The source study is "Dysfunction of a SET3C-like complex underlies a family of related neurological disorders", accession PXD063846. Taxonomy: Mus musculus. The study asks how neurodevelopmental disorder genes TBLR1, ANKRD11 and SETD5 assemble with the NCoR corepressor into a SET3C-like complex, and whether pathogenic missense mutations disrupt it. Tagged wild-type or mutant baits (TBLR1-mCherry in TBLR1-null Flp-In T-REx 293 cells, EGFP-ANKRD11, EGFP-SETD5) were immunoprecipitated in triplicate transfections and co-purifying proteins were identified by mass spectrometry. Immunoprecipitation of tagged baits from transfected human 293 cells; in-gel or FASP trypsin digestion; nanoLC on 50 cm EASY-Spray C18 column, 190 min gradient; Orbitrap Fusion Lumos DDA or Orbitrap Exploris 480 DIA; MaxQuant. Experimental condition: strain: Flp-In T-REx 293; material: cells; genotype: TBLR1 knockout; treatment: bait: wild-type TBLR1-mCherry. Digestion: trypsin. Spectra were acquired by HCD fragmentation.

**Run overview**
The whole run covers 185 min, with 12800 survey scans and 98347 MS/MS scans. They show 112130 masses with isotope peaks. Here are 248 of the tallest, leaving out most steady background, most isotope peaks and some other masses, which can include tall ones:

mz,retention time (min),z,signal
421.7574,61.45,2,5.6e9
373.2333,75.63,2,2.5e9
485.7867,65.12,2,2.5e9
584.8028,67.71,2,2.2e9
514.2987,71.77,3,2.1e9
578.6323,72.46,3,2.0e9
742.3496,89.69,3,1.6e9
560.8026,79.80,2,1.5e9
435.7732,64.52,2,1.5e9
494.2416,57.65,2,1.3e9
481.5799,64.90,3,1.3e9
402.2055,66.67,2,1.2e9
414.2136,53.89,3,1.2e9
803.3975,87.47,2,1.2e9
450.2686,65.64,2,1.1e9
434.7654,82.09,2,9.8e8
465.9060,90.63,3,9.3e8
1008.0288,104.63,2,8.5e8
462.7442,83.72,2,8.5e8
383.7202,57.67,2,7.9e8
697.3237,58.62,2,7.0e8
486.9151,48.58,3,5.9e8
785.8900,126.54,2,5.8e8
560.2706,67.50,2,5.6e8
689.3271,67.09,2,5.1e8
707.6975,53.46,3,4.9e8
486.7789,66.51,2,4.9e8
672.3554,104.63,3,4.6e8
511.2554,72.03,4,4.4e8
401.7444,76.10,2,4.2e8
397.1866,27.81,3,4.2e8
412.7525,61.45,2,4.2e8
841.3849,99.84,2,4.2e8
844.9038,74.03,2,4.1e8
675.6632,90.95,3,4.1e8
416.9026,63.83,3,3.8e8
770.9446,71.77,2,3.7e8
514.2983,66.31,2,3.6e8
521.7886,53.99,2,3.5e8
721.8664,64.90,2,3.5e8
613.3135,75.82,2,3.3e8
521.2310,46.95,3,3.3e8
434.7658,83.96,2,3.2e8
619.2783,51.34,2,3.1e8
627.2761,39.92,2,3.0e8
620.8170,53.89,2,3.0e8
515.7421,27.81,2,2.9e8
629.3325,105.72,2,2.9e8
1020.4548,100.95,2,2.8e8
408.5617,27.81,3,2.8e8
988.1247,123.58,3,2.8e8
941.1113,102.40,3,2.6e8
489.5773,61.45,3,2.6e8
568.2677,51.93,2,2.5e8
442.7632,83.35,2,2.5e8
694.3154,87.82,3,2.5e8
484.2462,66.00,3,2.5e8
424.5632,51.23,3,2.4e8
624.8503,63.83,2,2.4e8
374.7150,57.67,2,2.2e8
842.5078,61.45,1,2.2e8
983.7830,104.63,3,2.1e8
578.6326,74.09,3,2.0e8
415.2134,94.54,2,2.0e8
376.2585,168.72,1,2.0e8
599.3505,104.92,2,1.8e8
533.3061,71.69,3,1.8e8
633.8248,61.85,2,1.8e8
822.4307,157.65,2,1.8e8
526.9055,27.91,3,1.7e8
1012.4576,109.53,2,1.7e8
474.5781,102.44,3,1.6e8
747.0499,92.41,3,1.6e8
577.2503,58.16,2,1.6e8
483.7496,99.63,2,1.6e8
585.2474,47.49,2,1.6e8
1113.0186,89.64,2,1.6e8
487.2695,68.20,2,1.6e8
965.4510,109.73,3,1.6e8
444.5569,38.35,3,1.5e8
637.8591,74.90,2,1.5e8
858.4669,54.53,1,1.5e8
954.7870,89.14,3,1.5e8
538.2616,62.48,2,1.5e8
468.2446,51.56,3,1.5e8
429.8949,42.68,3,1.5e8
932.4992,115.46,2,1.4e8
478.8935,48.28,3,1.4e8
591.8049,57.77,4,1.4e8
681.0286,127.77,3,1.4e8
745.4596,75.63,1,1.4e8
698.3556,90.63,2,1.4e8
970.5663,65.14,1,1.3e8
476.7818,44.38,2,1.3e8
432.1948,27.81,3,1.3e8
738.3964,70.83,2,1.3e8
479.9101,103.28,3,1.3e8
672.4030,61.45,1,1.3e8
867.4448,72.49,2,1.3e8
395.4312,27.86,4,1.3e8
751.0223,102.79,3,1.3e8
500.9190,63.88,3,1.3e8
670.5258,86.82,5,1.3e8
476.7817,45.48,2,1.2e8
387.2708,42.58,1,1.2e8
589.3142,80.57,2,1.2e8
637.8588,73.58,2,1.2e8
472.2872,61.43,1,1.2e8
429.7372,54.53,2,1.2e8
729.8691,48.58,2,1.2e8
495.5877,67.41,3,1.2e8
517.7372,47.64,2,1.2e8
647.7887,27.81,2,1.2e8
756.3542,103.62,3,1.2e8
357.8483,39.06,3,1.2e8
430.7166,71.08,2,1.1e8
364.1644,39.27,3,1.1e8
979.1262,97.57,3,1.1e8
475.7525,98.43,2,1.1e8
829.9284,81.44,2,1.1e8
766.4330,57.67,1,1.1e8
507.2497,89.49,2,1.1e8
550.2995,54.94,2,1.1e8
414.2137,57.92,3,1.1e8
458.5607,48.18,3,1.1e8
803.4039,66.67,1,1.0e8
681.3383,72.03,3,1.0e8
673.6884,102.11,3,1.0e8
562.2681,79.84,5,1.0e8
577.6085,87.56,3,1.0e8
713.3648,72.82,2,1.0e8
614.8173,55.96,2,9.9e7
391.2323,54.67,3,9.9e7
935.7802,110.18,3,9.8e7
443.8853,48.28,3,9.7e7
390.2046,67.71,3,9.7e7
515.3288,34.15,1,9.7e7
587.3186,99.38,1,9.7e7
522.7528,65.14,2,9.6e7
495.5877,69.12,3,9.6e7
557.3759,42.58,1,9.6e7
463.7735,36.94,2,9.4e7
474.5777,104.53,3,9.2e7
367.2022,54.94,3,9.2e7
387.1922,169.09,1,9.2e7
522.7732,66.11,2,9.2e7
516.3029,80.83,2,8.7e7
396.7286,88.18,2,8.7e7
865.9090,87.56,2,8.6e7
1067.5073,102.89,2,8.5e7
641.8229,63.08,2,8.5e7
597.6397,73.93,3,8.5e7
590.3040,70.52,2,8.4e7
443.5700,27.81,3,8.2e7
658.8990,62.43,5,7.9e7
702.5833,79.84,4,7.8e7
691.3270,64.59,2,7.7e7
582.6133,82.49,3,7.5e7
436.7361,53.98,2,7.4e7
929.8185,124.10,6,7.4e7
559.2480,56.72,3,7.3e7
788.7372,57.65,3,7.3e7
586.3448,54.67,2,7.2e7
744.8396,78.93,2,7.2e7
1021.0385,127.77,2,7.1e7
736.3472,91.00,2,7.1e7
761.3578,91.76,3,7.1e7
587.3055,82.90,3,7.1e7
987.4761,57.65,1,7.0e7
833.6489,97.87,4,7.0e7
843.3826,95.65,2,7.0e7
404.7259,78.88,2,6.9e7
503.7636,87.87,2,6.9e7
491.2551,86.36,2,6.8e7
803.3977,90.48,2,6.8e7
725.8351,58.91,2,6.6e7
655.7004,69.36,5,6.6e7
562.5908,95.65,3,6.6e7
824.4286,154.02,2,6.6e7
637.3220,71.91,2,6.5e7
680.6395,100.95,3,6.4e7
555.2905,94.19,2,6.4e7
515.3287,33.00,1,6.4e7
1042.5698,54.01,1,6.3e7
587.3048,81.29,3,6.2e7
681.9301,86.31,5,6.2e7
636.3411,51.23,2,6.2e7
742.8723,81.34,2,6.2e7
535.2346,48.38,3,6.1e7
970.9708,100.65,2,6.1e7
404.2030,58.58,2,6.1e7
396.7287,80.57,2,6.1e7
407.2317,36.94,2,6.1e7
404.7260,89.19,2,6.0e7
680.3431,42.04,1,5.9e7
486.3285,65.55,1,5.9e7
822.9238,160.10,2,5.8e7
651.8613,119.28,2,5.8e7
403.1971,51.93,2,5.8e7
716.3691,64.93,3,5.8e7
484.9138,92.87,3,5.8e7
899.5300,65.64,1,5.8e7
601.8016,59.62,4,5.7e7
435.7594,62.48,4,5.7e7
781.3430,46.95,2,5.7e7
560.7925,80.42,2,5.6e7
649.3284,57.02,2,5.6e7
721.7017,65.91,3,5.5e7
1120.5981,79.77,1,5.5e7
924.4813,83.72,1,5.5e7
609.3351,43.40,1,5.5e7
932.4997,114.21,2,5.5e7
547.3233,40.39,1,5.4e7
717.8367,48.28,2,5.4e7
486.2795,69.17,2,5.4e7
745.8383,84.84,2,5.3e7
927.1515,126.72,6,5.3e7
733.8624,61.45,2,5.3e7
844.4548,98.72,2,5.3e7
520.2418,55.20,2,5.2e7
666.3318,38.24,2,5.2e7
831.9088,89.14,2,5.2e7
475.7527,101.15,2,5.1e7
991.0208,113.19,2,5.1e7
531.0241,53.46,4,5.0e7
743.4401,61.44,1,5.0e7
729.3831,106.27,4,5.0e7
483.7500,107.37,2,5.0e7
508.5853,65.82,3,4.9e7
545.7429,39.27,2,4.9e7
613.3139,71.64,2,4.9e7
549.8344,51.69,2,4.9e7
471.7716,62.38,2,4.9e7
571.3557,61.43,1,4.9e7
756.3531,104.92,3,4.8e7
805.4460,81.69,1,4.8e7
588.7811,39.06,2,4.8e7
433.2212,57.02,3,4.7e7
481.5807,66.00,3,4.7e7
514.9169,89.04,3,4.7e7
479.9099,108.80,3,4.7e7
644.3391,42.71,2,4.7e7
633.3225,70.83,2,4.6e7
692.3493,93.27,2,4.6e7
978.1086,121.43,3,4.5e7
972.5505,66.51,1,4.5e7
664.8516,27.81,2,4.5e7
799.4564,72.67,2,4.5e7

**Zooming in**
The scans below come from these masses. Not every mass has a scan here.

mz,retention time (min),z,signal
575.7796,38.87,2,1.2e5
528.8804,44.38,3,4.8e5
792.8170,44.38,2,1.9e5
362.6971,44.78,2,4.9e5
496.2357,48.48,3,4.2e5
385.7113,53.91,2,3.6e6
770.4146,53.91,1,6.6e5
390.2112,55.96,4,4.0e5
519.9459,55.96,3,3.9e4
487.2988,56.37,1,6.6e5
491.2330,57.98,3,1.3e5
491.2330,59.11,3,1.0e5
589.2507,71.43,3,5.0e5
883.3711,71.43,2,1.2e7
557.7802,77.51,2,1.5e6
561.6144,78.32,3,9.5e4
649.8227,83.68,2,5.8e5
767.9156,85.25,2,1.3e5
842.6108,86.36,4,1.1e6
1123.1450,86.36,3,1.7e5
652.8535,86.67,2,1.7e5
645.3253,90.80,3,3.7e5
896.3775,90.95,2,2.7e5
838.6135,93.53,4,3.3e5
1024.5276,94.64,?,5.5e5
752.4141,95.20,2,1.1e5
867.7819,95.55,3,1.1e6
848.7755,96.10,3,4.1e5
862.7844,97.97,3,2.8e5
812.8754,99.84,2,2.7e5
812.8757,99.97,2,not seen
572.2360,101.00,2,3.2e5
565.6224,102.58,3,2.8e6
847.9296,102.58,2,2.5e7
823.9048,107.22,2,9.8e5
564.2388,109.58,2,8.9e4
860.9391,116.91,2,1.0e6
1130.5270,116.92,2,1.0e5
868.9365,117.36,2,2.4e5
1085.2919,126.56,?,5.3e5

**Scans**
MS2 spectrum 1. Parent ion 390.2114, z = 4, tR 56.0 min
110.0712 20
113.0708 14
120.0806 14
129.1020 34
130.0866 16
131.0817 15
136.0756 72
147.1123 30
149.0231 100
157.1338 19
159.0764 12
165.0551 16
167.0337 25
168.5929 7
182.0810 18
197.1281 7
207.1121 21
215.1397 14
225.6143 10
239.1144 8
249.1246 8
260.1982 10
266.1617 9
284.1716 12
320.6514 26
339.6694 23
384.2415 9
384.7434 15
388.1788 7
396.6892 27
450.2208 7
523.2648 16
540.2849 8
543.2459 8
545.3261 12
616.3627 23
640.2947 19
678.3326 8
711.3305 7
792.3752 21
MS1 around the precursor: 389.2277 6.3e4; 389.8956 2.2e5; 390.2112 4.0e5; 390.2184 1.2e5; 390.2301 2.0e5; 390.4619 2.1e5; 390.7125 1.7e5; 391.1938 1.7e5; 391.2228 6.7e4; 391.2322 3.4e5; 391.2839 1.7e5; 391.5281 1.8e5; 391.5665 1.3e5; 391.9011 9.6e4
Sequences that fit:
- [Acetyl]-RHNLDNLLQQHK | 85%
Assigned peaks: 110.0712 immonium H, 129.1020 y1-H2O, 130.0866 y1-NH3, 147.1123 y1, 168.5929 b2²⁺, 225.6143 b3²⁺, 266.1617 y2-H2O, 284.1716 y2, 339.6694 b5²⁺, 388.1788 b6-NH3²⁺, 396.6892 b6²⁺, 450.2208 b3, 523.2648 y4-NH3, 540.2849 y4, 678.3326 b5, 792.3752 b6

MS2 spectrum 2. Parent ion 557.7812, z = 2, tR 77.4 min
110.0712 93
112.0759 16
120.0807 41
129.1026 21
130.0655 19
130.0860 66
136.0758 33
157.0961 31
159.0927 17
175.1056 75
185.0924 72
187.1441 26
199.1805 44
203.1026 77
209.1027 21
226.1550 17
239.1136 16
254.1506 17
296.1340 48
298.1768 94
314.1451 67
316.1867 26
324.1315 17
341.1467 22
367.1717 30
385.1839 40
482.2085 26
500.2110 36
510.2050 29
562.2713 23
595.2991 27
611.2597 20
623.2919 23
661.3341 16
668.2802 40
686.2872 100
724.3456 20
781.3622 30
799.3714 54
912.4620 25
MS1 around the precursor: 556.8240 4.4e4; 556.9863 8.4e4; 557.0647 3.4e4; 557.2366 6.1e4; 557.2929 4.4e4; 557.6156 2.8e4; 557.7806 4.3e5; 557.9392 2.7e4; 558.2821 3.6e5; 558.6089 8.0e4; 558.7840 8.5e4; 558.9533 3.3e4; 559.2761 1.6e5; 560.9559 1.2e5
Sequences that fit:
- TTIIWDAHTG | 99%
Assigned peaks: 110.0712 immonium H, 159.0927 immonium W, 175.1056 a2, 185.0924 b2-H2O, 203.1026 b2, 209.1027 int AH, 239.1136 int HT, 296.1340 y3-H2O, 298.1768 b3-H2O, 314.1451 y3, 316.1867 b3, 324.1315 int DAH, 367.1717 y4-H2O, 385.1839 y4, 500.2110 y5, 668.2802 y6-H2O, 686.2872 y6, 781.3622 y7-H2O, 799.3714 y7, 912.4620 y8

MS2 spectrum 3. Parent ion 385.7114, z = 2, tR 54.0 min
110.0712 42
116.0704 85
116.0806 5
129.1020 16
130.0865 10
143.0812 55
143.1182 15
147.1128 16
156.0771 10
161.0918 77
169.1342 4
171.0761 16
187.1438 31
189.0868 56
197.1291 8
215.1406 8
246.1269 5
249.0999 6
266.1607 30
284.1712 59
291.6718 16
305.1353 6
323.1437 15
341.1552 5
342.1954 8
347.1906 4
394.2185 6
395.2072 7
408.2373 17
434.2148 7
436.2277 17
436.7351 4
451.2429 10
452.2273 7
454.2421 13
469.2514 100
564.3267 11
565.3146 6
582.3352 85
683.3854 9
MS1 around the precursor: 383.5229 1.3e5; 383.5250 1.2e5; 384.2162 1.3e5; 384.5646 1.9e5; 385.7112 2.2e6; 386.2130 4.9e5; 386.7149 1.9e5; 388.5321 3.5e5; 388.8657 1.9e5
Sequences that fit:
- STLGQHK | 99%
Assigned peaks: 110.0712 immonium H, 129.1020 y1-H2O, 130.0865 y1-NH3, 147.1128 y1, 161.0918 a2, 171.0761 b2-H2O, 187.1438 int TL-CO, 189.0868 b2, 197.1291 int TL-H2O, 215.1406 int TL, 266.1607 y2-H2O, 284.1712 y2, 291.6718 y5²⁺, 323.1437 int GQH, 342.1954 y6²⁺, 394.2185 y3-H2O, 395.2072 y3-NH3, 436.2277 int LGQH, 451.2429 y4-H2O, 452.2273 y4-NH3, 469.2514 y4, 565.3146 y5-NH3, 582.3352 y5, 683.3854 y6

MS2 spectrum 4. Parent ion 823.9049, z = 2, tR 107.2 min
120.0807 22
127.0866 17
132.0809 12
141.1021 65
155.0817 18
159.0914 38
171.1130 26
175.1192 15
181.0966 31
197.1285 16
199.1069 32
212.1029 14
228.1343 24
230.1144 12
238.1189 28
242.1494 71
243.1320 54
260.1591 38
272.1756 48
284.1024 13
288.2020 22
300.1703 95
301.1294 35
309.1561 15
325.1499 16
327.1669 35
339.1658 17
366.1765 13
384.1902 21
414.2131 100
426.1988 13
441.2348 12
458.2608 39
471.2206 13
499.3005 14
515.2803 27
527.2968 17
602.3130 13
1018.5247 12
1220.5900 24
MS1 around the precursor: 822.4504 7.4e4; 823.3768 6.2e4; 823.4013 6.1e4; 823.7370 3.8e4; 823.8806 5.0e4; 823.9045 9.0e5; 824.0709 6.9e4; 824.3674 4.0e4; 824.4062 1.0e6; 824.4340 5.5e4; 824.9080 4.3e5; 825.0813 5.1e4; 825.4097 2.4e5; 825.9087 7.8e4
Sequences that fit:
- IWNLSENSTSGPTQL | 99%
Assigned peaks: 127.0866 int GP-CO, 155.0817 int GP, 159.0914 immonium W, 171.1130 int PT-CO, 181.0966 int PT-H2O, 199.1069 int PT, 212.1029 int TQ-H2O, 228.1343 int NL, 230.1144 int TQ, 242.1494 y2-H2O, 243.1320 y2-NH3, 260.1591 y2, 272.1756 a2, 300.1703 b2, 301.1294 int WN, 309.1561 int PTQ-H2O, 327.1669 int PTQ, 384.1902 int GPTQ, 414.2131 b3, 441.2348 y4-NH3, 458.2608 y4, 499.3005 a4, 515.2803 y5, 527.2968 b4, 602.3130 y6

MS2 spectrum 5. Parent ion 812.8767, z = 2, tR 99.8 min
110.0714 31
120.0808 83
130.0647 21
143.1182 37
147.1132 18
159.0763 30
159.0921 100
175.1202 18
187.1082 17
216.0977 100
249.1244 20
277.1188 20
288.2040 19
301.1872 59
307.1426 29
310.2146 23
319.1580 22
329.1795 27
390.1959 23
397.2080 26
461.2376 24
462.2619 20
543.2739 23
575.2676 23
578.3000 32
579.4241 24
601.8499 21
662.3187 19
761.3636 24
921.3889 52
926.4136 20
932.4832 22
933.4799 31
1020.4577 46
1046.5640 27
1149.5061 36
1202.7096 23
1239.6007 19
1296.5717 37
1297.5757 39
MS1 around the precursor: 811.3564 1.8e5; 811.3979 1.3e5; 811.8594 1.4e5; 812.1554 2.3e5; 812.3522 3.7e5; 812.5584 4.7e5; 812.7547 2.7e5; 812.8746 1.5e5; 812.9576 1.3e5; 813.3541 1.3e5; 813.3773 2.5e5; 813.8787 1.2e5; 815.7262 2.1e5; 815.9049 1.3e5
Sequences that fit:
- TGGIFEVC[Carbamidomethyl]WNAAGDK | 99%
Assigned peaks: 120.0808 immonium F, 147.1132 y1, 159.0763 b2, 159.0921 immonium W, 216.0977 b3, 249.1244 int FE-CO, 277.1188 int FE, 301.1872 a4, 319.1580 y3, 329.1795 b4, 390.1959 y4, 461.2376 y5, 575.2676 y6, 761.3636 y7, 921.3889 y8, 1020.4577 y9, 1149.5061 y10, 1296.5717 y11, 1297.5757 y11 isotope

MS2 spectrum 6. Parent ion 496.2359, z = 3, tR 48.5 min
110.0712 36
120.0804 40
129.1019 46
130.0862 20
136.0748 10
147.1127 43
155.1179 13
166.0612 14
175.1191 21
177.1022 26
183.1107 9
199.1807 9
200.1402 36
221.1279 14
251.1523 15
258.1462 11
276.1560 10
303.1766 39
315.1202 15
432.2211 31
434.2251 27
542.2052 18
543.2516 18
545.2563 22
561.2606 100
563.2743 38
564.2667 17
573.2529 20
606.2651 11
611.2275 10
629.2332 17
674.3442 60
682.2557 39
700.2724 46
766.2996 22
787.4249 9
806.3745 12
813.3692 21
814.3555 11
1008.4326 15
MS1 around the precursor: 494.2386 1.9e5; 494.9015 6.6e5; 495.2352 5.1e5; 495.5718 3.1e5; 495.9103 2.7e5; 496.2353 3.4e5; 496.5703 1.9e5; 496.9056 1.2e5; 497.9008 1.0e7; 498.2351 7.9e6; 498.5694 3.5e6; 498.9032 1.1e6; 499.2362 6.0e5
Sequences that fit:
- [Carbamidomethyl]-AM[Oxidation]HESALLEEQR | 70%
Assigned peaks: 110.0712 immonium H, 175.1191 y1, 303.1766 y2, 315.1202 b5²⁺, 432.2211 y3, 542.2052 b4, 543.2516 y4-H2O, 561.2606 y4, 611.2275 b5-H2O, 629.2332 b5, 674.3442 y5, 682.2557 b6-H2O, 700.2724 b6, 787.4249 y6, 813.3692 b7

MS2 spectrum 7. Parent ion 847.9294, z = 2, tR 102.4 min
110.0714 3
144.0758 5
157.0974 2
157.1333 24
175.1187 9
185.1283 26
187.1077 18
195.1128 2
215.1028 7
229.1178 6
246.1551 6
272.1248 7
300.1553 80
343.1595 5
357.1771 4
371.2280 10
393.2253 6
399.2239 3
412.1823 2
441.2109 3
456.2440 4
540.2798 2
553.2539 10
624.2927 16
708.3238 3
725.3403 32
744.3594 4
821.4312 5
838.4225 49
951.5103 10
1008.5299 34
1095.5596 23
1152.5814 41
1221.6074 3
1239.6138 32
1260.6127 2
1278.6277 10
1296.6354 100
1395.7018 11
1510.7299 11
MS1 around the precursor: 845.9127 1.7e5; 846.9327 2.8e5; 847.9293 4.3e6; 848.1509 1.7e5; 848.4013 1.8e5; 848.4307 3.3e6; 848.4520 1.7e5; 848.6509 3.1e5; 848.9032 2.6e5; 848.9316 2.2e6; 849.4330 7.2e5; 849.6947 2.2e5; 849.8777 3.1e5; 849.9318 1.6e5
Sequences that fit:
- ALDVGSGSGILTAC[Carbamidomethyl]FAR | 99%
Assigned peaks: 157.0974 int VG, 157.1333 a2, 175.1187 y1, 185.1283 b2, 187.1077 int DV-CO, 215.1028 int DV, 229.1178 int LD, 246.1551 y2, 272.1248 int DVG, 300.1553 b3, 371.2280 a4, 393.2253 y3, 399.2239 b4, 456.2440 b5, 553.2539 y4, 624.2927 y5, 725.3403 y6, 838.4225 y7, 951.5103 y8, 1008.5299 y9, 1095.5596 y10, 1152.5814 y11, 1221.6074 y12-H2O, 1239.6138 y12, 1278.6277 y13-H2O, 1296.6354 y13, 1395.7018 y14, 1510.7299 y15

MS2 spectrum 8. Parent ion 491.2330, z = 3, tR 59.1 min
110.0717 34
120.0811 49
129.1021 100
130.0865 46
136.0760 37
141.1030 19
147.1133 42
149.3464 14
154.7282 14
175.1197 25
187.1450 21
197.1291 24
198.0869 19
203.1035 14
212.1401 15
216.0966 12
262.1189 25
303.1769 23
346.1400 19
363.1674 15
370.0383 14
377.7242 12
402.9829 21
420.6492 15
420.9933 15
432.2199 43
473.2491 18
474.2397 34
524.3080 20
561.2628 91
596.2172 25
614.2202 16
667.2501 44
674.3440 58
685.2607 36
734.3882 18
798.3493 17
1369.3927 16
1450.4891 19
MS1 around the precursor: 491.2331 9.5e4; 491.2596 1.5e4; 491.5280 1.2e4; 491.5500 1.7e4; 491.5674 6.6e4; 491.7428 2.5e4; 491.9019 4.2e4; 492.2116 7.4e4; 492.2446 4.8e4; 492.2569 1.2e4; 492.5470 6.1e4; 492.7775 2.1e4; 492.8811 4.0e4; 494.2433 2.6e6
Sequences that fit:
- [Acetyl]-AM[Oxidation]HESALLEEQR | 80%
Assigned peaks: 110.0717 immonium H, 175.1197 y1, 303.1769 y2, 432.2199 y3, 473.2491 y8²⁺, 561.2628 y4, 596.2172 b5-H2O, 614.2202 b5, 667.2501 b6-H2O, 674.3440 y5, 685.2607 b6, 798.3493 b7

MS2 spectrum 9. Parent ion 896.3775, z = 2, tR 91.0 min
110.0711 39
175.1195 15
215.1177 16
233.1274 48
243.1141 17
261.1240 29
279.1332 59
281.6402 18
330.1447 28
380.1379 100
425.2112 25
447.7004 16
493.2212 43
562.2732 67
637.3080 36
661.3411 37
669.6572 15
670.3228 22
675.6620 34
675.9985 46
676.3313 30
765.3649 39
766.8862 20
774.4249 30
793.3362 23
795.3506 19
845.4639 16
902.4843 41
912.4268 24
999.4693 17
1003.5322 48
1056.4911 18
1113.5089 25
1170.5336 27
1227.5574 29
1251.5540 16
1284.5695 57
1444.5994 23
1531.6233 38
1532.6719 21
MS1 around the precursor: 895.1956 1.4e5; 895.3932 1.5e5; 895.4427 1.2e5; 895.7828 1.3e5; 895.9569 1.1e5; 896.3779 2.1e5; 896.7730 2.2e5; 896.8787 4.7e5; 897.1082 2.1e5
Sequences that fit:
- [Delta:H(2)C(2)]-FSSC[Carbamidomethyl]GGGGGSFGAGGGFGSR | 75%
Assigned peaks: 175.1195 y1, 233.1274 a2, 243.1141 b2-H2O, 261.1240 b2, 330.1447 b3-H2O, 562.2732 y6-H2O, 637.3080 y7, 765.3649 y9, 912.4268 y10, 999.4693 y11, 1056.4911 y12, 1113.5089 y13, 1170.5336 y14, 1227.5574 y15, 1284.5695 y16, 1444.5994 y17, 1531.6233 y18

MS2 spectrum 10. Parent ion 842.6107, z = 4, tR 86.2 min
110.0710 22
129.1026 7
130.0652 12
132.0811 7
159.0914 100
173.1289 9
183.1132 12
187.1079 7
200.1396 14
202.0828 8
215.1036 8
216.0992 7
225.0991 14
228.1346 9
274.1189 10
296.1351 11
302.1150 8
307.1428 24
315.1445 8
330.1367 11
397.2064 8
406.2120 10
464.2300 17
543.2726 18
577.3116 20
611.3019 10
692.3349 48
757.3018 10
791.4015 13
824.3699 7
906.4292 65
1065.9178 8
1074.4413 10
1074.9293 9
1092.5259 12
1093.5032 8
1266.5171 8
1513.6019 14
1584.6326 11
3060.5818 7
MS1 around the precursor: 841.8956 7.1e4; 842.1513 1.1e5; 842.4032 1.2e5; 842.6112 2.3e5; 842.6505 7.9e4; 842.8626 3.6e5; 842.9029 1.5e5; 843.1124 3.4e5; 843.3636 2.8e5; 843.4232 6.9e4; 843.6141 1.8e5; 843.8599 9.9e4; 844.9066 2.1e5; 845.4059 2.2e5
Sequences that fit:
- HSAPALDVDWQSNNTFASC[Carbamidomethyl]STDM[Oxidation]C[Carbamidomethyl]IHVC[Carbamidomethyl]K | 99%
Assigned peaks: 110.0710 immonium H, 129.1026 y1-H2O, 159.0914 immonium W, 187.1079 int DV-CO, 202.0828 int SN, 215.1036 int DV, 216.0992 int QS, 225.0991 b2, 274.1189 int DW-CO, 296.1351 b3, 302.1150 int DW, 307.1428 y2, 315.1445 int WQ, 397.2064 int PALD, 406.2120 y3, 464.2300 b5, 543.2726 y4, 577.3116 b6, 611.3019 int PALDVD, 692.3349 b7, 757.3018 y12²⁺, 791.4015 b8, 906.4292 b9, 1065.9178 y18-NH3²⁺, 1074.4413 y18²⁺, 1092.5259 b10, 1266.5171 y10, 1513.6019 y12, 1584.6326 y13

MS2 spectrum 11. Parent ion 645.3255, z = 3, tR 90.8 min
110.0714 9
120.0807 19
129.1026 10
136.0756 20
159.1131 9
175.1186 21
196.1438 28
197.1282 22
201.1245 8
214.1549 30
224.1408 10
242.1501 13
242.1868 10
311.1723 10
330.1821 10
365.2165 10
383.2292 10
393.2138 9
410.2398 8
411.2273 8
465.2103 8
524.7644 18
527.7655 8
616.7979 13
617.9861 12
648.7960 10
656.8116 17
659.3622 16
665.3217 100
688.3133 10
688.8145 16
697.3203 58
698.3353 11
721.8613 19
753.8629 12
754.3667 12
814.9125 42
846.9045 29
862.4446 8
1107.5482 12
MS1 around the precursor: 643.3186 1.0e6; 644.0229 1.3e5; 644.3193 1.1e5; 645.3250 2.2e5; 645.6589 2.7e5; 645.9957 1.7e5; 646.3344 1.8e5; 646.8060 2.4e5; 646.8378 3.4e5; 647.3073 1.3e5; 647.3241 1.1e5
Sequences that fit:
- QLSVIPPM[Oxidation]MFDAEQRR | 45%
- QLSVIPPMM[Oxidation]FDAEQRR | 45%
These differ only in where the modification sits.
Assigned peaks (best match): 120.0807 immonium F, 175.1186 y1, 214.1549 a2, 224.1408 b2-H2O, 242.1501 b2, 311.1723 b3-H2O, 330.1821 y5²⁺, 410.2398 b4-H2O, 411.2273 b4-NH3, 616.7979 y10-CH4SO²⁺, 648.7960 y10²⁺, 659.3622 y5, 665.3217 y11-CH4SO²⁺, 688.3133 y11-H2O²⁺, 688.8145 y11-NH3²⁺, 697.3203 y11²⁺, 721.8613 y12-CH4SO²⁺, 753.8629 y12²⁺, 754.3667 y12²⁺ isotope, 814.9125 y14-CH4SO²⁺, 846.9045 y14²⁺

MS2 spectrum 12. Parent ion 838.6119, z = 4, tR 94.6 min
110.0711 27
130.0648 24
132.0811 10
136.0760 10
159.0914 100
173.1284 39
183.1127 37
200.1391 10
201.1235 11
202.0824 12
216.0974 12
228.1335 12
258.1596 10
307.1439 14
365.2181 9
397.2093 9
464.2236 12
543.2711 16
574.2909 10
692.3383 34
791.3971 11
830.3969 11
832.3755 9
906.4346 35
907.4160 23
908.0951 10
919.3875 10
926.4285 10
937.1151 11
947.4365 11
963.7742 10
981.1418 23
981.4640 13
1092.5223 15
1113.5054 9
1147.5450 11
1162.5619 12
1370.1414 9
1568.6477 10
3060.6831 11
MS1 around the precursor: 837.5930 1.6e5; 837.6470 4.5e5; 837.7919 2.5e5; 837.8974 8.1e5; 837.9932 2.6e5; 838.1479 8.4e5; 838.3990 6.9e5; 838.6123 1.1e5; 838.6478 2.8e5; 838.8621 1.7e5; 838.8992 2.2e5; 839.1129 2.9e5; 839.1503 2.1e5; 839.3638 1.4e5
Compared with scan 10, this peptide measures about 16.00 Da lighter. Shared peaks include scan 10's b5, b7, b8, b9, b10, y2 and y4. Shifted by that mass: that scan's y13 to 1568.6477.
Sequences that fit:
- HSAPALDVDWQSNNTFASC[Carbamidomethyl]STDMC[Carbamidomethyl]IHVC[Carbamidomethyl]K | 90%
Assigned peaks: 110.0711 immonium H, 159.0914 immonium W, 202.0824 int SN, 216.0974 int QS, 307.1439 y2, 397.2093 int PALD, 464.2236 b5, 543.2711 y4, 692.3383 b7, 791.3971 b8, 906.4346 b9, 947.4365 y7, 1092.5223 b10, 1568.6477 y13

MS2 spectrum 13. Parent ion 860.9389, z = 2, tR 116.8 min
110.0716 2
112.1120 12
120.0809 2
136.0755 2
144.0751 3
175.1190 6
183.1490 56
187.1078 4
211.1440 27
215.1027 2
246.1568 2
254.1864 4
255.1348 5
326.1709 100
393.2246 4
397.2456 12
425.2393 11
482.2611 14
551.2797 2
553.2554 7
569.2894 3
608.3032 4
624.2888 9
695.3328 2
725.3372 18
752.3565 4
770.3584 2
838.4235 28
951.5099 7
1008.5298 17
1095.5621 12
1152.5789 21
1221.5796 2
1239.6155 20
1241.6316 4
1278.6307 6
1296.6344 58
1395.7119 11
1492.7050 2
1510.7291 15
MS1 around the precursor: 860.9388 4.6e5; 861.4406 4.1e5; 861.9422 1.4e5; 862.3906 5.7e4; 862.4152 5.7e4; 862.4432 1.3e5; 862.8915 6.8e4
Against scan 7, the neutral mass is about 26.02 Da heavier. Recurring here: that scan's y8, y9, y10, y11, y12, y13, y14 and y15. Shifted by that mass: scan 7's b2 to 211.1440, b3 to 326.1709, b4 to 425.2393, b5 to 482.2611.
Sequences that fit:
- [Delta:H(2)C(2)]-ALDVGSGSGILTAC[Carbamidomethyl]FAR | 80%
Assigned peaks: 120.0809 immonium F, 175.1190 y1, 183.1490 a2, 187.1078 int DV-CO, 211.1440 b2, 215.1027 int DV, 246.1568 y2, 326.1709 b3, 393.2246 y3, 397.2456 a4, 425.2393 b4, 482.2611 b5, 551.2797 b6-H2O, 553.2554 y4, 569.2894 b6, 608.3032 b7-H2O, 624.2888 y5, 695.3328 b8-H2O, 725.3372 y6, 752.3565 b9-H2O, 838.4235 y7, 951.5099 y8, 1008.5298 y9, 1095.5621 y10, 1152.5789 y11, 1239.6155 y12, 1278.6307 y13-H2O, 1296.6344 y13, 1395.7119 y14, 1510.7291 y15

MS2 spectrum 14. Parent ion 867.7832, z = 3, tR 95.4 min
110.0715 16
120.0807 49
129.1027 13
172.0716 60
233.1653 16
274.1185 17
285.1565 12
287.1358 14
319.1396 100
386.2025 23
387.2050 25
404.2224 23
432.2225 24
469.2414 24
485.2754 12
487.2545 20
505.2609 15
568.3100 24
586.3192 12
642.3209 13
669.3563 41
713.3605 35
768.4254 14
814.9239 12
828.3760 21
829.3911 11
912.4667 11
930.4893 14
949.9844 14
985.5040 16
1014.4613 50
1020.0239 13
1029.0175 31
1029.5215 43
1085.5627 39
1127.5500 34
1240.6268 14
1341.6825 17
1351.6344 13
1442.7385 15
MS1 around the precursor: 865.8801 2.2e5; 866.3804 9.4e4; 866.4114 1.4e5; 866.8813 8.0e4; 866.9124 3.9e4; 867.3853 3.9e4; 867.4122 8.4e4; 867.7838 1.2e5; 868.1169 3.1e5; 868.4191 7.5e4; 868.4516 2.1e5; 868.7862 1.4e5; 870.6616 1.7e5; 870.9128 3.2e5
Sequences that fit:
- GNFILSAGVDK[Carbamidomethyl]TTIIWDAHTGEAK | 50%
- GNFILSAGVD[Carbamidomethyl]KTTIIWDAHTGEAK | 20%
These differ only in where the modification sits.
Assigned peaks (best match): 110.0715 immonium H, 120.0807 immonium F, 129.1027 y1-H2O, 172.0716 b2, 319.1396 b3, 386.2025 y4-H2O, 432.2225 b4, 487.2545 y5-H2O, 505.2609 y5, 642.3209 y6, 713.3605 y7, 828.3760 y8, 912.4667 y16-H2O²⁺, 949.9844 y17²⁺, 985.5040 y18²⁺, 1014.4613 y9, 1020.0239 y19-H2O²⁺, 1029.0175 y19²⁺, 1029.5215 y19²⁺ isotope, 1085.5627 y20²⁺, 1127.5500 y10, 1240.6268 y11, 1341.6825 y12, 1442.7385 y13

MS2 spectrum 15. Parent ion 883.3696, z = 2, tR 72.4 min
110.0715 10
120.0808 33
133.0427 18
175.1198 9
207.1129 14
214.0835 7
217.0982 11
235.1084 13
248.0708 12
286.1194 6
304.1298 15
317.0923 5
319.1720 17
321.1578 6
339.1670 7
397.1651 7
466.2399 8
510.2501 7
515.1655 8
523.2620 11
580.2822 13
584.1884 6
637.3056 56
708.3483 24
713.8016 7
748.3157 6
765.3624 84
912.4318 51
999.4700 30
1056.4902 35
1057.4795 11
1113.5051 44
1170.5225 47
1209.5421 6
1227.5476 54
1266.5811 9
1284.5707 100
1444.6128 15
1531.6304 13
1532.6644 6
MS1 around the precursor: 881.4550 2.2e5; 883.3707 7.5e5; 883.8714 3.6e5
Sequences that fit:
- FSSC[Carbamidomethyl]GGGGGSFGAGGGFGSR | 99%
Assigned peaks: 120.0808 immonium F, 133.0427 immonium C(cam), 175.1198 y1, 207.1129 a2, 217.0982 b2-H2O, 235.1084 b2, 248.0708 int SC[Carbamidomethyl], 304.1298 b3-H2O, 319.1720 y3, 466.2399 y4, 523.2620 y5, 580.2822 y6, 637.3056 y7, 708.3483 y8, 713.8016 y17-H2O²⁺, 765.3624 y9, 912.4318 y10, 999.4700 y11, 1056.4902 y12, 1113.5051 y13, 1170.5225 y14, 1209.5421 y15-H2O, 1227.5476 y15, 1284.5707 y16, 1444.6128 y17, 1531.6304 y18

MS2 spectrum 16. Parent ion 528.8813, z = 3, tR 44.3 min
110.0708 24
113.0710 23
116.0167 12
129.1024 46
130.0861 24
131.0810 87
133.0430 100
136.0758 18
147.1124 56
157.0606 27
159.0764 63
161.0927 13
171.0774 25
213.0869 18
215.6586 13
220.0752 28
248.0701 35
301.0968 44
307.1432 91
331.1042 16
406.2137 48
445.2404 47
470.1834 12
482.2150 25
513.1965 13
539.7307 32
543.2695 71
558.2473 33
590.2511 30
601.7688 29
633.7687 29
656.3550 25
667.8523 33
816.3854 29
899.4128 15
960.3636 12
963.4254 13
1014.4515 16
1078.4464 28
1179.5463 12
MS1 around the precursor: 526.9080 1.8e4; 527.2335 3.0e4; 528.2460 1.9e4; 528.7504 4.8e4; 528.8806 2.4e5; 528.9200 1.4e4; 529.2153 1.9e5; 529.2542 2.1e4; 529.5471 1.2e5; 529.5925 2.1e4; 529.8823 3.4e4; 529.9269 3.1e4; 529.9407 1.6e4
Against scan 10, this peptide measures about 1782.79 Da lighter. Recurring here: scan 10's y2, y3 and y4.
Sequences that fit:
- ASC[Carbamidomethyl]STDM[Oxidation]C[Carbamidomethyl]IHVC[Carbamidomethyl]K | 99%
Assigned peaks: 110.0708 immonium H, 129.1024 y1-H2O, 130.0861 y1-NH3, 131.0810 a2, 133.0430 immonium C(cam), 147.1124 y1, 159.0764 b2, 220.0752 int SC[Carbamidomethyl]-CO, 248.0701 int SC[Carbamidomethyl], 301.0968 b3-H2O, 307.1432 y2, 406.2137 y3, 482.2150 y7²⁺, 539.7307 y8²⁺, 543.2695 y4, 590.2511 y9²⁺, 601.7688 y10-CH4SO²⁺, 633.7687 y10²⁺, 656.3550 y5, 816.3854 y6, 963.4254 y7, 1014.4515 y8-CH4SO, 1078.4464 y8

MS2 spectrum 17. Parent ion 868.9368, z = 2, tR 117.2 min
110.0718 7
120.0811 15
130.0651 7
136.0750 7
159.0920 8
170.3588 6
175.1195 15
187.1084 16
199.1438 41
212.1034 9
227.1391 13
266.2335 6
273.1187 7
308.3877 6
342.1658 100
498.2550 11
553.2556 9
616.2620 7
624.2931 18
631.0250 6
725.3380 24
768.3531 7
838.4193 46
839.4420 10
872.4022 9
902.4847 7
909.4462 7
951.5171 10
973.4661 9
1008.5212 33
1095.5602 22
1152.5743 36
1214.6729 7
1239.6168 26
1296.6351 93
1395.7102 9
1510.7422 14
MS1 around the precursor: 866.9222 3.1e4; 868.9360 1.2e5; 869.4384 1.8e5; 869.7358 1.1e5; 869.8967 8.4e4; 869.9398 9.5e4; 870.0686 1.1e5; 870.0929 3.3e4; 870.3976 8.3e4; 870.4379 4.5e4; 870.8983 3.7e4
Relative to scan 7, this peptide measures about 42.01 Da heavier. Recurring here: scan 7's y8, y9, y10, y11, y12, y13, y14 and y15. Shifted by that mass: scan 7's b2 to 227.1391, b3 to 342.1658, b5 to 498.2550.
Sequences that fit:
- [Acetyl]-ALDVGSGSGILTAC[Carbamidomethyl]FAR | 80%
Assigned peaks: 120.0811 immonium F, 175.1195 y1, 199.1438 a2, 227.1391 b2, 342.1658 b3, 498.2550 b5, 553.2556 y4, 624.2931 y5, 725.3380 y6, 768.3531 b9-H2O, 838.4193 y7, 951.5171 y8, 1008.5212 y9, 1095.5602 y10, 1152.5743 y11, 1239.6168 y12, 1296.6351 y13, 1395.7102 y14, 1510.7422 y15

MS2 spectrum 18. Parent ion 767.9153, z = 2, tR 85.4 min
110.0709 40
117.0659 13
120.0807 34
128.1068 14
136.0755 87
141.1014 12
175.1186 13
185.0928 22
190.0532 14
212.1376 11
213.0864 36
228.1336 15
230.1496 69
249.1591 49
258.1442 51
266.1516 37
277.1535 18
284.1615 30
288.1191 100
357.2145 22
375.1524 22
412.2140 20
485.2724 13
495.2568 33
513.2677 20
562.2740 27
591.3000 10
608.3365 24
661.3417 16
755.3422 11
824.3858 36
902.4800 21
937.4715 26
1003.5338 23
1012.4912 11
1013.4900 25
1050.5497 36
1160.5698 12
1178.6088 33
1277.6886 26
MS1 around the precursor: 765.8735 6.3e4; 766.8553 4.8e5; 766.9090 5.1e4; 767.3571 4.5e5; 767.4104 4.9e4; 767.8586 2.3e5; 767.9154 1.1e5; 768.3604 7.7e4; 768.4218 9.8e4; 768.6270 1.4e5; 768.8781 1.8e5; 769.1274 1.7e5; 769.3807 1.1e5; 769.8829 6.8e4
Sequences that fit:
- [Carbamidomethyl]-SIVQIIYDENRK | 15%
- [Carbamidomethyl]-SLVQIIYDENRK | 15%
Leucine and isoleucine cannot be told apart here.
Assigned peaks (best match): 117.0659 a1, 136.0755 immonium Y, 230.1496 a2, 258.1442 b2, 357.2145 b3, 485.2724 b4, 824.3858 y6, 937.4715 y7, 1050.5497 y8, 1178.6088 y9, 1277.6886 y10

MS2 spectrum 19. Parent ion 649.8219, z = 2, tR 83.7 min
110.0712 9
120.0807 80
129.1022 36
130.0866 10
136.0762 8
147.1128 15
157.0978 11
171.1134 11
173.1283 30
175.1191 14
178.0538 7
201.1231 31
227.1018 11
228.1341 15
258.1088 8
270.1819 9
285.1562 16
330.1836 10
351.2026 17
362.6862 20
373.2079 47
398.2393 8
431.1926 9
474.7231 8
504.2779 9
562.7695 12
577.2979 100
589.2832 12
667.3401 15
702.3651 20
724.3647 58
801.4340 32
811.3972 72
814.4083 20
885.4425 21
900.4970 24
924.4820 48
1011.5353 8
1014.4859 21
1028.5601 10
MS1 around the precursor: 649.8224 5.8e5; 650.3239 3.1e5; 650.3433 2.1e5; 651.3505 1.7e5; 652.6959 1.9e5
Sequences that fit:
- GVQEAFYLTDR | 99%
Assigned peaks: 120.0807 immonium F, 129.1022 a2, 136.0762 immonium Y, 157.0978 b2, 175.1191 y1, 285.1562 b3, 504.2779 y4, 562.7695 y9-H2O²⁺, 667.3401 y5, 814.4083 y6, 885.4425 y7, 1014.4859 y8

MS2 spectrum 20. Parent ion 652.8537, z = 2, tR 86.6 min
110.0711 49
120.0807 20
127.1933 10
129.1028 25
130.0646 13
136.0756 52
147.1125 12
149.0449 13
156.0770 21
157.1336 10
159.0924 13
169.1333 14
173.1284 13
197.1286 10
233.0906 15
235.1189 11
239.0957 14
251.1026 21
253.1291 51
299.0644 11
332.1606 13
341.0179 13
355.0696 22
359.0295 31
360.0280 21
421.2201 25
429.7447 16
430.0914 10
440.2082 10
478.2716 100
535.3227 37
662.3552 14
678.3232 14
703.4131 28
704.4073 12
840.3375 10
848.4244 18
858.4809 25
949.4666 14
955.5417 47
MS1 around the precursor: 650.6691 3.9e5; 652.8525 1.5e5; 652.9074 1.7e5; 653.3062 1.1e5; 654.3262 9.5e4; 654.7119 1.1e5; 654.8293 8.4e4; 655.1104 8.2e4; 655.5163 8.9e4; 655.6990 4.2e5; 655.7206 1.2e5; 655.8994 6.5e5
Sequences that fit:
- YSVPPVLQPAPH | 99%
Assigned peaks: 110.0711 immonium H, 136.0756 immonium Y, 156.0770 y1, 169.1333 int VP-CO, 197.1286 int VP, 233.0906 b2-H2O, 235.1189 y2-H2O, 251.1026 b2, 253.1291 y2, 332.1606 b3-H2O, 421.2201 y4, 429.7447 y8²⁺, 478.2716 y9²⁺, 535.3227 int PPVLQ, 662.3552 y6, 858.4809 y8, 955.5417 y9

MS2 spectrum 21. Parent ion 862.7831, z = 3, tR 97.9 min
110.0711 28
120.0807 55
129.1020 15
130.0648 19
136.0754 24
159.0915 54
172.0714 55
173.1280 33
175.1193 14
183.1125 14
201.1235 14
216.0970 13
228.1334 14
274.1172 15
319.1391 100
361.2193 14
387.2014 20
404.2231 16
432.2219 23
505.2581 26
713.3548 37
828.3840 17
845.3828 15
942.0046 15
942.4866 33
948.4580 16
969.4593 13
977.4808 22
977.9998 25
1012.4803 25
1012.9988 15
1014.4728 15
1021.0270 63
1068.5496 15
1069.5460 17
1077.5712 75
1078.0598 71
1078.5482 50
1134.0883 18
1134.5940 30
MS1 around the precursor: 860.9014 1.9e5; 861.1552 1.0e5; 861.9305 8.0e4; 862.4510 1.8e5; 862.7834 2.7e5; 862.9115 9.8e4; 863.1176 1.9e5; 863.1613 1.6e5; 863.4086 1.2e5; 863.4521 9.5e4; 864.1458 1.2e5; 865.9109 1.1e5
Sequences that fit:
- GNFILSAGVDK[Acetyl]TTIIWDAHTGEAK | 35%
Assigned peaks: 110.0711 immonium H, 120.0807 immonium F, 129.1020 y1-H2O, 159.0915 immonium W, 172.0714 b2, 201.1235 y2-NH3, 216.0970 int SAG, 228.1334 int AGV, 319.1391 b3, 432.2219 b4, 505.2581 y5, 713.3548 y7, 828.3840 y8, 942.4866 y17²⁺, 977.9998 y18²⁺, 1012.9988 y19-NH3²⁺, 1014.4728 y9, 1069.5460 y20-NH3²⁺, 1078.0598 y20²⁺, 1134.5940 y21²⁺

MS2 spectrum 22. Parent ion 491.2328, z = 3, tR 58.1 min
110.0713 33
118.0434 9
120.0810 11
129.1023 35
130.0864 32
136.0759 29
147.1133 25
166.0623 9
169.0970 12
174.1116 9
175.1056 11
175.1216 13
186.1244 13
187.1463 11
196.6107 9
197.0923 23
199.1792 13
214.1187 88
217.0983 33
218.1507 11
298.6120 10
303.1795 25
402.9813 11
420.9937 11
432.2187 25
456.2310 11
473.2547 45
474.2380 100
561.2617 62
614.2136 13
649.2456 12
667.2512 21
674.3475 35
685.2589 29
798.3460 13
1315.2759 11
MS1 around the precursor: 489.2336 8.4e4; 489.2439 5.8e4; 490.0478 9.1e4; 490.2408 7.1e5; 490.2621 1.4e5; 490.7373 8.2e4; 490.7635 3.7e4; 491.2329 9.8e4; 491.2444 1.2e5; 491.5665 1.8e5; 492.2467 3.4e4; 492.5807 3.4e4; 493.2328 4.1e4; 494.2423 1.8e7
Sequences that fit:
- [Acetyl]-AM[Oxidation]HESALLEEQR | 80%
Assigned peaks: 110.0713 immonium H, 175.1216 y1, 197.0923 b2-CH4SO, 298.6120 b5-H2O²⁺, 303.1795 y2, 432.2187 y3, 473.2547 y8²⁺, 561.2617 y4, 614.2136 b5, 667.2512 b6-H2O, 674.3475 y5, 685.2589 b6, 798.3460 b7

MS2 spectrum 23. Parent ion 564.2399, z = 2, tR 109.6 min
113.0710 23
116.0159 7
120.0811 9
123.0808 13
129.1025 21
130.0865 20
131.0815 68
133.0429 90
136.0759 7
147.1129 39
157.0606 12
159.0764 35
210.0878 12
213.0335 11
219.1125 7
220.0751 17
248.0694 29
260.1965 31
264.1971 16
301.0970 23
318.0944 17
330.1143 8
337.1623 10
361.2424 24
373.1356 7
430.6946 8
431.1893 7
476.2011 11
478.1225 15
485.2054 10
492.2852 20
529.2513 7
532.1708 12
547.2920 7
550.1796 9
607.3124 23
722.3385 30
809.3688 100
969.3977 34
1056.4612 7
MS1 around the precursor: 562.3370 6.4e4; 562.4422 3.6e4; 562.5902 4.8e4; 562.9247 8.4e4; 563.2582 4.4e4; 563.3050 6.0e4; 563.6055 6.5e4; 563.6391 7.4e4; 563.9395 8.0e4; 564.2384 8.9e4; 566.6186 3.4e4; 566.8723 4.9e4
Sequences that fit:
- ASC[Carbamidomethyl]SDDMTLK | 99%
Assigned peaks: 129.1025 y1-H2O, 130.0865 y1-NH3, 131.0815 a2, 133.0429 immonium C(cam), 147.1129 y1, 159.0764 b2, 220.0751 int SC[Carbamidomethyl]-CO, 248.0694 int SC[Carbamidomethyl], 260.1965 y2, 301.0970 b3-H2O, 318.0944 int SDD, 361.2424 y3, 476.2011 y8-H2O²⁺, 478.1225 int C[Carbamidomethyl]SDD, 485.2054 y8²⁺, 492.2852 y4, 607.3124 y5, 722.3385 y6, 809.3688 y7, 969.3977 y8

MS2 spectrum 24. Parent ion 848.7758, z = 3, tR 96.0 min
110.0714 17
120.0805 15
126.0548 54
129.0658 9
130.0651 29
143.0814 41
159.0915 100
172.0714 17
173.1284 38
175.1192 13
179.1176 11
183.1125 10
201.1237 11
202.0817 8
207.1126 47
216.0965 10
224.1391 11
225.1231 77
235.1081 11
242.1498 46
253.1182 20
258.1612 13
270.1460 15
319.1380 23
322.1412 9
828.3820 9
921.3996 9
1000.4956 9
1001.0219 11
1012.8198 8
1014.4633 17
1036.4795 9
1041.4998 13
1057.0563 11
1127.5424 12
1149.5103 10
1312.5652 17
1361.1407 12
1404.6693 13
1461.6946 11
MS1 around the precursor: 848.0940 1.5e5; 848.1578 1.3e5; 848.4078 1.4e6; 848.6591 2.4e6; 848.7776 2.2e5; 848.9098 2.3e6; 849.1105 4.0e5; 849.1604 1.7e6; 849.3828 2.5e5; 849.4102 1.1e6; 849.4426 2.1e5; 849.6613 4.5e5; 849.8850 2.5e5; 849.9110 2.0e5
Sequences that fit:
- GNFILSAGVDKTTIIWDAHTGEAK | 90%
Assigned peaks: 110.0714 immonium H, 120.0805 immonium F, 159.0915 immonium W, 172.0714 b2, 201.1237 y2-NH3, 216.0965 int SAG, 319.1380 b3, 828.3820 y8, 1000.4956 y19²⁺, 1014.4633 y9, 1057.0563 y20²⁺, 1127.5424 y10

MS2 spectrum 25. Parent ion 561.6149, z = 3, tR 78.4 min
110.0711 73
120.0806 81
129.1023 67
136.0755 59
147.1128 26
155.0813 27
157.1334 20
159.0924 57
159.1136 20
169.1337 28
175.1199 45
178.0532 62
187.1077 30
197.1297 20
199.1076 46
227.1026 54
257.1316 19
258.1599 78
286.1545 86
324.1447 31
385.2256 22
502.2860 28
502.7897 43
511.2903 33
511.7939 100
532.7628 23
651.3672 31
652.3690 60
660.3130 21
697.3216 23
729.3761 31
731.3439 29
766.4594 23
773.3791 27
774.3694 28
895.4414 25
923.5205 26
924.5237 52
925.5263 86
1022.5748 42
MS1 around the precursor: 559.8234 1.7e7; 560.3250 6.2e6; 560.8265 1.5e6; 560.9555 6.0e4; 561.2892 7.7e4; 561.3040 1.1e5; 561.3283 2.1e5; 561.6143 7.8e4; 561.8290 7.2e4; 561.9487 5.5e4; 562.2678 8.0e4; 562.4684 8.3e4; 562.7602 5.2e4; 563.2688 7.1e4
Sequences that fit: unidentified

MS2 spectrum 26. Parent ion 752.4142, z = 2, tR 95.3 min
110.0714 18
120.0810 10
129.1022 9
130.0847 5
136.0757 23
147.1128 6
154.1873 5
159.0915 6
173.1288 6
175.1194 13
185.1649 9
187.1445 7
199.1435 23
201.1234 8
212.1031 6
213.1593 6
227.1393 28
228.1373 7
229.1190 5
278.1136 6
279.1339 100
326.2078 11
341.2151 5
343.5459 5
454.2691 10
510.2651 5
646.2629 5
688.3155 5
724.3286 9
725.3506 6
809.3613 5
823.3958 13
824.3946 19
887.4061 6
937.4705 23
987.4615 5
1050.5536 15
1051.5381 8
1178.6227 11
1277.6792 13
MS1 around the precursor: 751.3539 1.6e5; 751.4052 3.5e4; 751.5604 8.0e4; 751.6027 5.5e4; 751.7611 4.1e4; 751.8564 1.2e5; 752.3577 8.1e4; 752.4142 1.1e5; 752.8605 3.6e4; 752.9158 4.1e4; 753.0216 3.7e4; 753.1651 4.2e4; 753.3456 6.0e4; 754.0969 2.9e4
Sequences that fit:
- [Delta:H(2)C(2)]-SIVQIIYDENRK | 40%
- [Delta:H(2)C(2)]-SLVQIIYDENRK | 40%
Leucine and isoleucine cannot be told apart here.
Assigned peaks (best match): 129.1022 y1-H2O, 130.0847 y1-NH3, 136.0757 immonium Y, 147.1128 y1, 199.1435 a2, 227.1393 b2, 326.2078 b3, 454.2691 b4, 824.3946 y6, 937.4705 y7, 1050.5536 y8, 1178.6227 y9, 1277.6792 y10

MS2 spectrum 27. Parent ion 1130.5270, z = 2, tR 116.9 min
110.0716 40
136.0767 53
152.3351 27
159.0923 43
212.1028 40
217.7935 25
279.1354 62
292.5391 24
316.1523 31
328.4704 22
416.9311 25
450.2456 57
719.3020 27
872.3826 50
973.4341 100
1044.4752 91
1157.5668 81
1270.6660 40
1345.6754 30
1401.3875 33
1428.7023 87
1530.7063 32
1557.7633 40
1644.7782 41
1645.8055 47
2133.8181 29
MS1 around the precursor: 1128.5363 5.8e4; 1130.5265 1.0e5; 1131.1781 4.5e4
Sequences that fit:
- SLDWNSEGTLLATGSYDGFAR | 99%
Assigned peaks: 136.0767 immonium Y, 159.0923 immonium W, 316.1523 b3, 450.2456 y4, 872.3826 y8, 973.4341 y9, 1044.4752 y10, 1157.5668 y11, 1270.6660 y12, 1428.7023 y14, 1557.7633 y15, 1644.7782 y16

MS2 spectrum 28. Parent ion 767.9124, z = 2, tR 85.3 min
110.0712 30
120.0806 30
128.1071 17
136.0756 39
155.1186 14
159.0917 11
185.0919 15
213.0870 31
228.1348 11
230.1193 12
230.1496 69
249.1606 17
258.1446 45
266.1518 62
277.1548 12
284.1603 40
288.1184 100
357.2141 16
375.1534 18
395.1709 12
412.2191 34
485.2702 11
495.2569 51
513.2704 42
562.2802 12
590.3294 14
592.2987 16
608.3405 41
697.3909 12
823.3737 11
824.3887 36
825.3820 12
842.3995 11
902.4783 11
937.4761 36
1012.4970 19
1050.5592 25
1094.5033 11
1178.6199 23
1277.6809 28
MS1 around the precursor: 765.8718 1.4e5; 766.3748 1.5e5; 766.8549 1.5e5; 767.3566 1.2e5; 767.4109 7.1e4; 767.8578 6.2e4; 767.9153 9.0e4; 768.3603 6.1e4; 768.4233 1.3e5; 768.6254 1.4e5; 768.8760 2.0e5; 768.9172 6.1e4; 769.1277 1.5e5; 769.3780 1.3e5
Sequences that fit: not identified

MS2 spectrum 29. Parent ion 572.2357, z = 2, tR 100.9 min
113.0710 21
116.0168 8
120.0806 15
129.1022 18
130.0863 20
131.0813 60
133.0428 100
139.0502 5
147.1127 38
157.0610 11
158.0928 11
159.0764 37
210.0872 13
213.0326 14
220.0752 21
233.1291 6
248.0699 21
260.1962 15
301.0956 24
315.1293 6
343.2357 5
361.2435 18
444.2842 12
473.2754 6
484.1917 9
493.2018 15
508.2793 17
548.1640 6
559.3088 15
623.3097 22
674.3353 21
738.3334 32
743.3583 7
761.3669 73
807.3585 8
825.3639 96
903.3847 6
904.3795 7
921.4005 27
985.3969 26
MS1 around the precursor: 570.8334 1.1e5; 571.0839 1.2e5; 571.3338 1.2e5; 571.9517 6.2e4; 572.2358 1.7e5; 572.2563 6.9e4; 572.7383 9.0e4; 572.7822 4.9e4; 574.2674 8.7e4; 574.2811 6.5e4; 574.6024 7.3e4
Against scan 23, the neutral mass is about 15.99 Da heavier. The peaks in common include that scan's b2, y1, y2 and y3. Moved by the same mass: that scan's y4 to 508.2793, y5 to 623.3097, y6 to 738.3334, y7 to 825.3639, y8 to 985.3969.
Sequences that fit:
- ASC[Carbamidomethyl]SDDM[Oxidation]TLK | 99%
Assigned peaks: 129.1022 y1-H2O, 130.0863 y1-NH3, 131.0813 a2, 133.0428 immonium C(cam), 147.1127 y1, 159.0764 b2, 220.0752 int SC[Carbamidomethyl]-CO, 248.0699 int SC[Carbamidomethyl], 260.1962 y2, 301.0956 b3-H2O, 343.2357 y3-H2O, 361.2435 y3, 444.2842 y4-CH4SO, 484.1917 y8-H2O²⁺, 493.2018 y8²⁺, 508.2793 y4, 559.3088 y5-CH4SO, 623.3097 y5, 674.3353 y6-CH4SO, 738.3334 y6, 761.3669 y7-CH4SO, 807.3585 y7-H2O, 825.3639 y7, 921.4005 y8-CH4SO, 985.3969 y8

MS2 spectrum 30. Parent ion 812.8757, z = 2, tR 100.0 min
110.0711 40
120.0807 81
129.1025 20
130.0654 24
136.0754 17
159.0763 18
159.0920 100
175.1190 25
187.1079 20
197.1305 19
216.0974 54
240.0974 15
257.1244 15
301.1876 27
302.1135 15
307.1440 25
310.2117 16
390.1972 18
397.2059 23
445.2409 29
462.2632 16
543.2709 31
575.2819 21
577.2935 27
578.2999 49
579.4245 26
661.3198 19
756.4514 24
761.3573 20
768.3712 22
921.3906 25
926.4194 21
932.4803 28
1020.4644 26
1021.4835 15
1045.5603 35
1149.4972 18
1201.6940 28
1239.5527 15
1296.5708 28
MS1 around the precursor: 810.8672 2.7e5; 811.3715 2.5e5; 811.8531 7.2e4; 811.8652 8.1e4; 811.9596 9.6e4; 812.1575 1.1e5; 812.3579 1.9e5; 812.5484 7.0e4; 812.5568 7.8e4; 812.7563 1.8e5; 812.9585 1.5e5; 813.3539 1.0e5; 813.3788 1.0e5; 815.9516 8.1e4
The same precursor as scan 5 and at about the same time. Shared peaks include that scan's b3, y4, y6, y7, y8, y9, y10 and y11.
Sequences that fit:
- TGGIFEVC[Carbamidomethyl]WNAAGDK | 99%
Assigned peaks: 120.0807 immonium F, 129.1025 y1-H2O, 159.0763 b2, 159.0920 immonium W, 216.0974 b3, 257.1244 int NAA, 390.1972 y4, 575.2819 y6, 761.3573 y7, 921.3906 y8, 1020.4644 y9, 1149.4972 y10, 1296.5708 y11

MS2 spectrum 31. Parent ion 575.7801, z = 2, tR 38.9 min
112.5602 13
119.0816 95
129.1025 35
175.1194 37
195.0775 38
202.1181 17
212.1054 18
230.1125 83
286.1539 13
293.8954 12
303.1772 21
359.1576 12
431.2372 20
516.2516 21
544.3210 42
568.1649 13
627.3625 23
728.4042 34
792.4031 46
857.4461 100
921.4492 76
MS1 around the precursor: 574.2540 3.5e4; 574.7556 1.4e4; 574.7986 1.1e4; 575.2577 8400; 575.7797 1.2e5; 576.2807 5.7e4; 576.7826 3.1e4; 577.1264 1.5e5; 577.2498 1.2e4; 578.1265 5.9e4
Sequences that fit:
- TQETM[Oxidation]LQQR | 90%
Assigned peaks: 175.1194 y1, 202.1181 a2, 212.1054 b2-H2O, 230.1125 b2, 286.1539 y2-NH3, 303.1772 y2, 359.1576 b3, 431.2372 y3, 516.2516 y8-H2O²⁺, 544.3210 y4, 627.3625 y5-CH4SO, 728.4042 y6-CH4SO, 792.4031 y6, 857.4461 y7-CH4SO, 921.4492 y7

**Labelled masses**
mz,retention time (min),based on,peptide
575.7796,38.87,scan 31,TQETM[Oxidation]LQQR
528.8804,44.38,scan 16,ASC[Carbamidomethyl]STDM[Oxidation]C[Carbamidomethyl]IHVC[Carbamidomethyl]K
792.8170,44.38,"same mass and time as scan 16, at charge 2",ASC[Carbamidomethyl]STDM[Oxidation]C[Carbamidomethyl]IHVC[Carbamidomethyl]K
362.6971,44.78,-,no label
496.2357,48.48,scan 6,[Carbamidomethyl]-AM[Oxidation]HESALLEEQR (uncertain)
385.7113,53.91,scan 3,STLGQHK
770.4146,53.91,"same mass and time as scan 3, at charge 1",STLGQHK
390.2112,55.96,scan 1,[Acetyl]-RHNLDNLLQQHK
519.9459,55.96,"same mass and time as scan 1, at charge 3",[Acetyl]-RHNLDNLLQQHK
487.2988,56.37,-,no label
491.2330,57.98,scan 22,[Acetyl]-AM[Oxidation]HESALLEEQR (uncertain)
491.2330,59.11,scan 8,[Acetyl]-AM[Oxidation]HESALLEEQR (uncertain)
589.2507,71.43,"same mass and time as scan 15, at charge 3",FSSC[Carbamidomethyl]GGGGGSFGAGGGFGSR
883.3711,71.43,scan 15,FSSC[Carbamidomethyl]GGGGGSFGAGGGFGSR
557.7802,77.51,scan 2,TTIIWDAHTG
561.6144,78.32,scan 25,no label
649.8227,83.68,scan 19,GVQEAFYLTDR
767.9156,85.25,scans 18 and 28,[Carbamidomethyl]-SIVQIIYDENRK (only a guess)
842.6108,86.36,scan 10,HSAPALDVDWQSNNTFASC[Carbamidomethyl]STDM[Oxidation]C[Carbamidomethyl]IHVC[Carbamidomethyl]K
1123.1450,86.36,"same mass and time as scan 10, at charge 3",HSAPALDVDWQSNNTFASC[Carbamidomethyl]STDM[Oxidation]C[Carbamidomethyl]IHVC[Carbamidomethyl]K
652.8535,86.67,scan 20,YSVPPVLQPAPH
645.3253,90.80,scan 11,QLSVIPPM[Oxidation]MFDAEQRR (site uncertain)
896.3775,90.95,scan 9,[Delta:H(2)C(2)]-FSSC[Carbamidomethyl]GGGGGSFGAGGGFGSR (uncertain)
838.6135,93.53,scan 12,HSAPALDVDWQSNNTFASC[Carbamidomethyl]STDMC[Carbamidomethyl]IHVC[Carbamidomethyl]K
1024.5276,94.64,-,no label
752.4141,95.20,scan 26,[Delta:H(2)C(2)]-SIVQIIYDENRK (I or L uncertain)
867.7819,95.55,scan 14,GNFILSAGVDK[Carbamidomethyl]TTIIWDAHTGEAK (uncertain)
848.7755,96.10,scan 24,GNFILSAGVDKTTIIWDAHTGEAK
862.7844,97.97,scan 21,GNFILSAGVDK[Acetyl]TTIIWDAHTGEAK (only a guess)
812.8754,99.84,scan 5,TGGIFEVC[Carbamidomethyl]WNAAGDK
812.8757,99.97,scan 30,TGGIFEVC[Carbamidomethyl]WNAAGDK
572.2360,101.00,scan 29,ASC[Carbamidomethyl]SDDM[Oxidation]TLK
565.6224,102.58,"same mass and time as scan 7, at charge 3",ALDVGSGSGILTAC[Carbamidomethyl]FAR
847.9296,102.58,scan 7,ALDVGSGSGILTAC[Carbamidomethyl]FAR
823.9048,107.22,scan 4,IWNLSENSTSGPTQL
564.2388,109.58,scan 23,ASC[Carbamidomethyl]SDDMTLK
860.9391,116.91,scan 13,[Delta:H(2)C(2)]-ALDVGSGSGILTAC[Carbamidomethyl]FAR (uncertain)
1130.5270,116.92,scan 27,SLDWNSEGTLLATGSYDGFAR
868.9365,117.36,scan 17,[Acetyl]-ALDVGSGSGILTAC[Carbamidomethyl]FAR (uncertain)
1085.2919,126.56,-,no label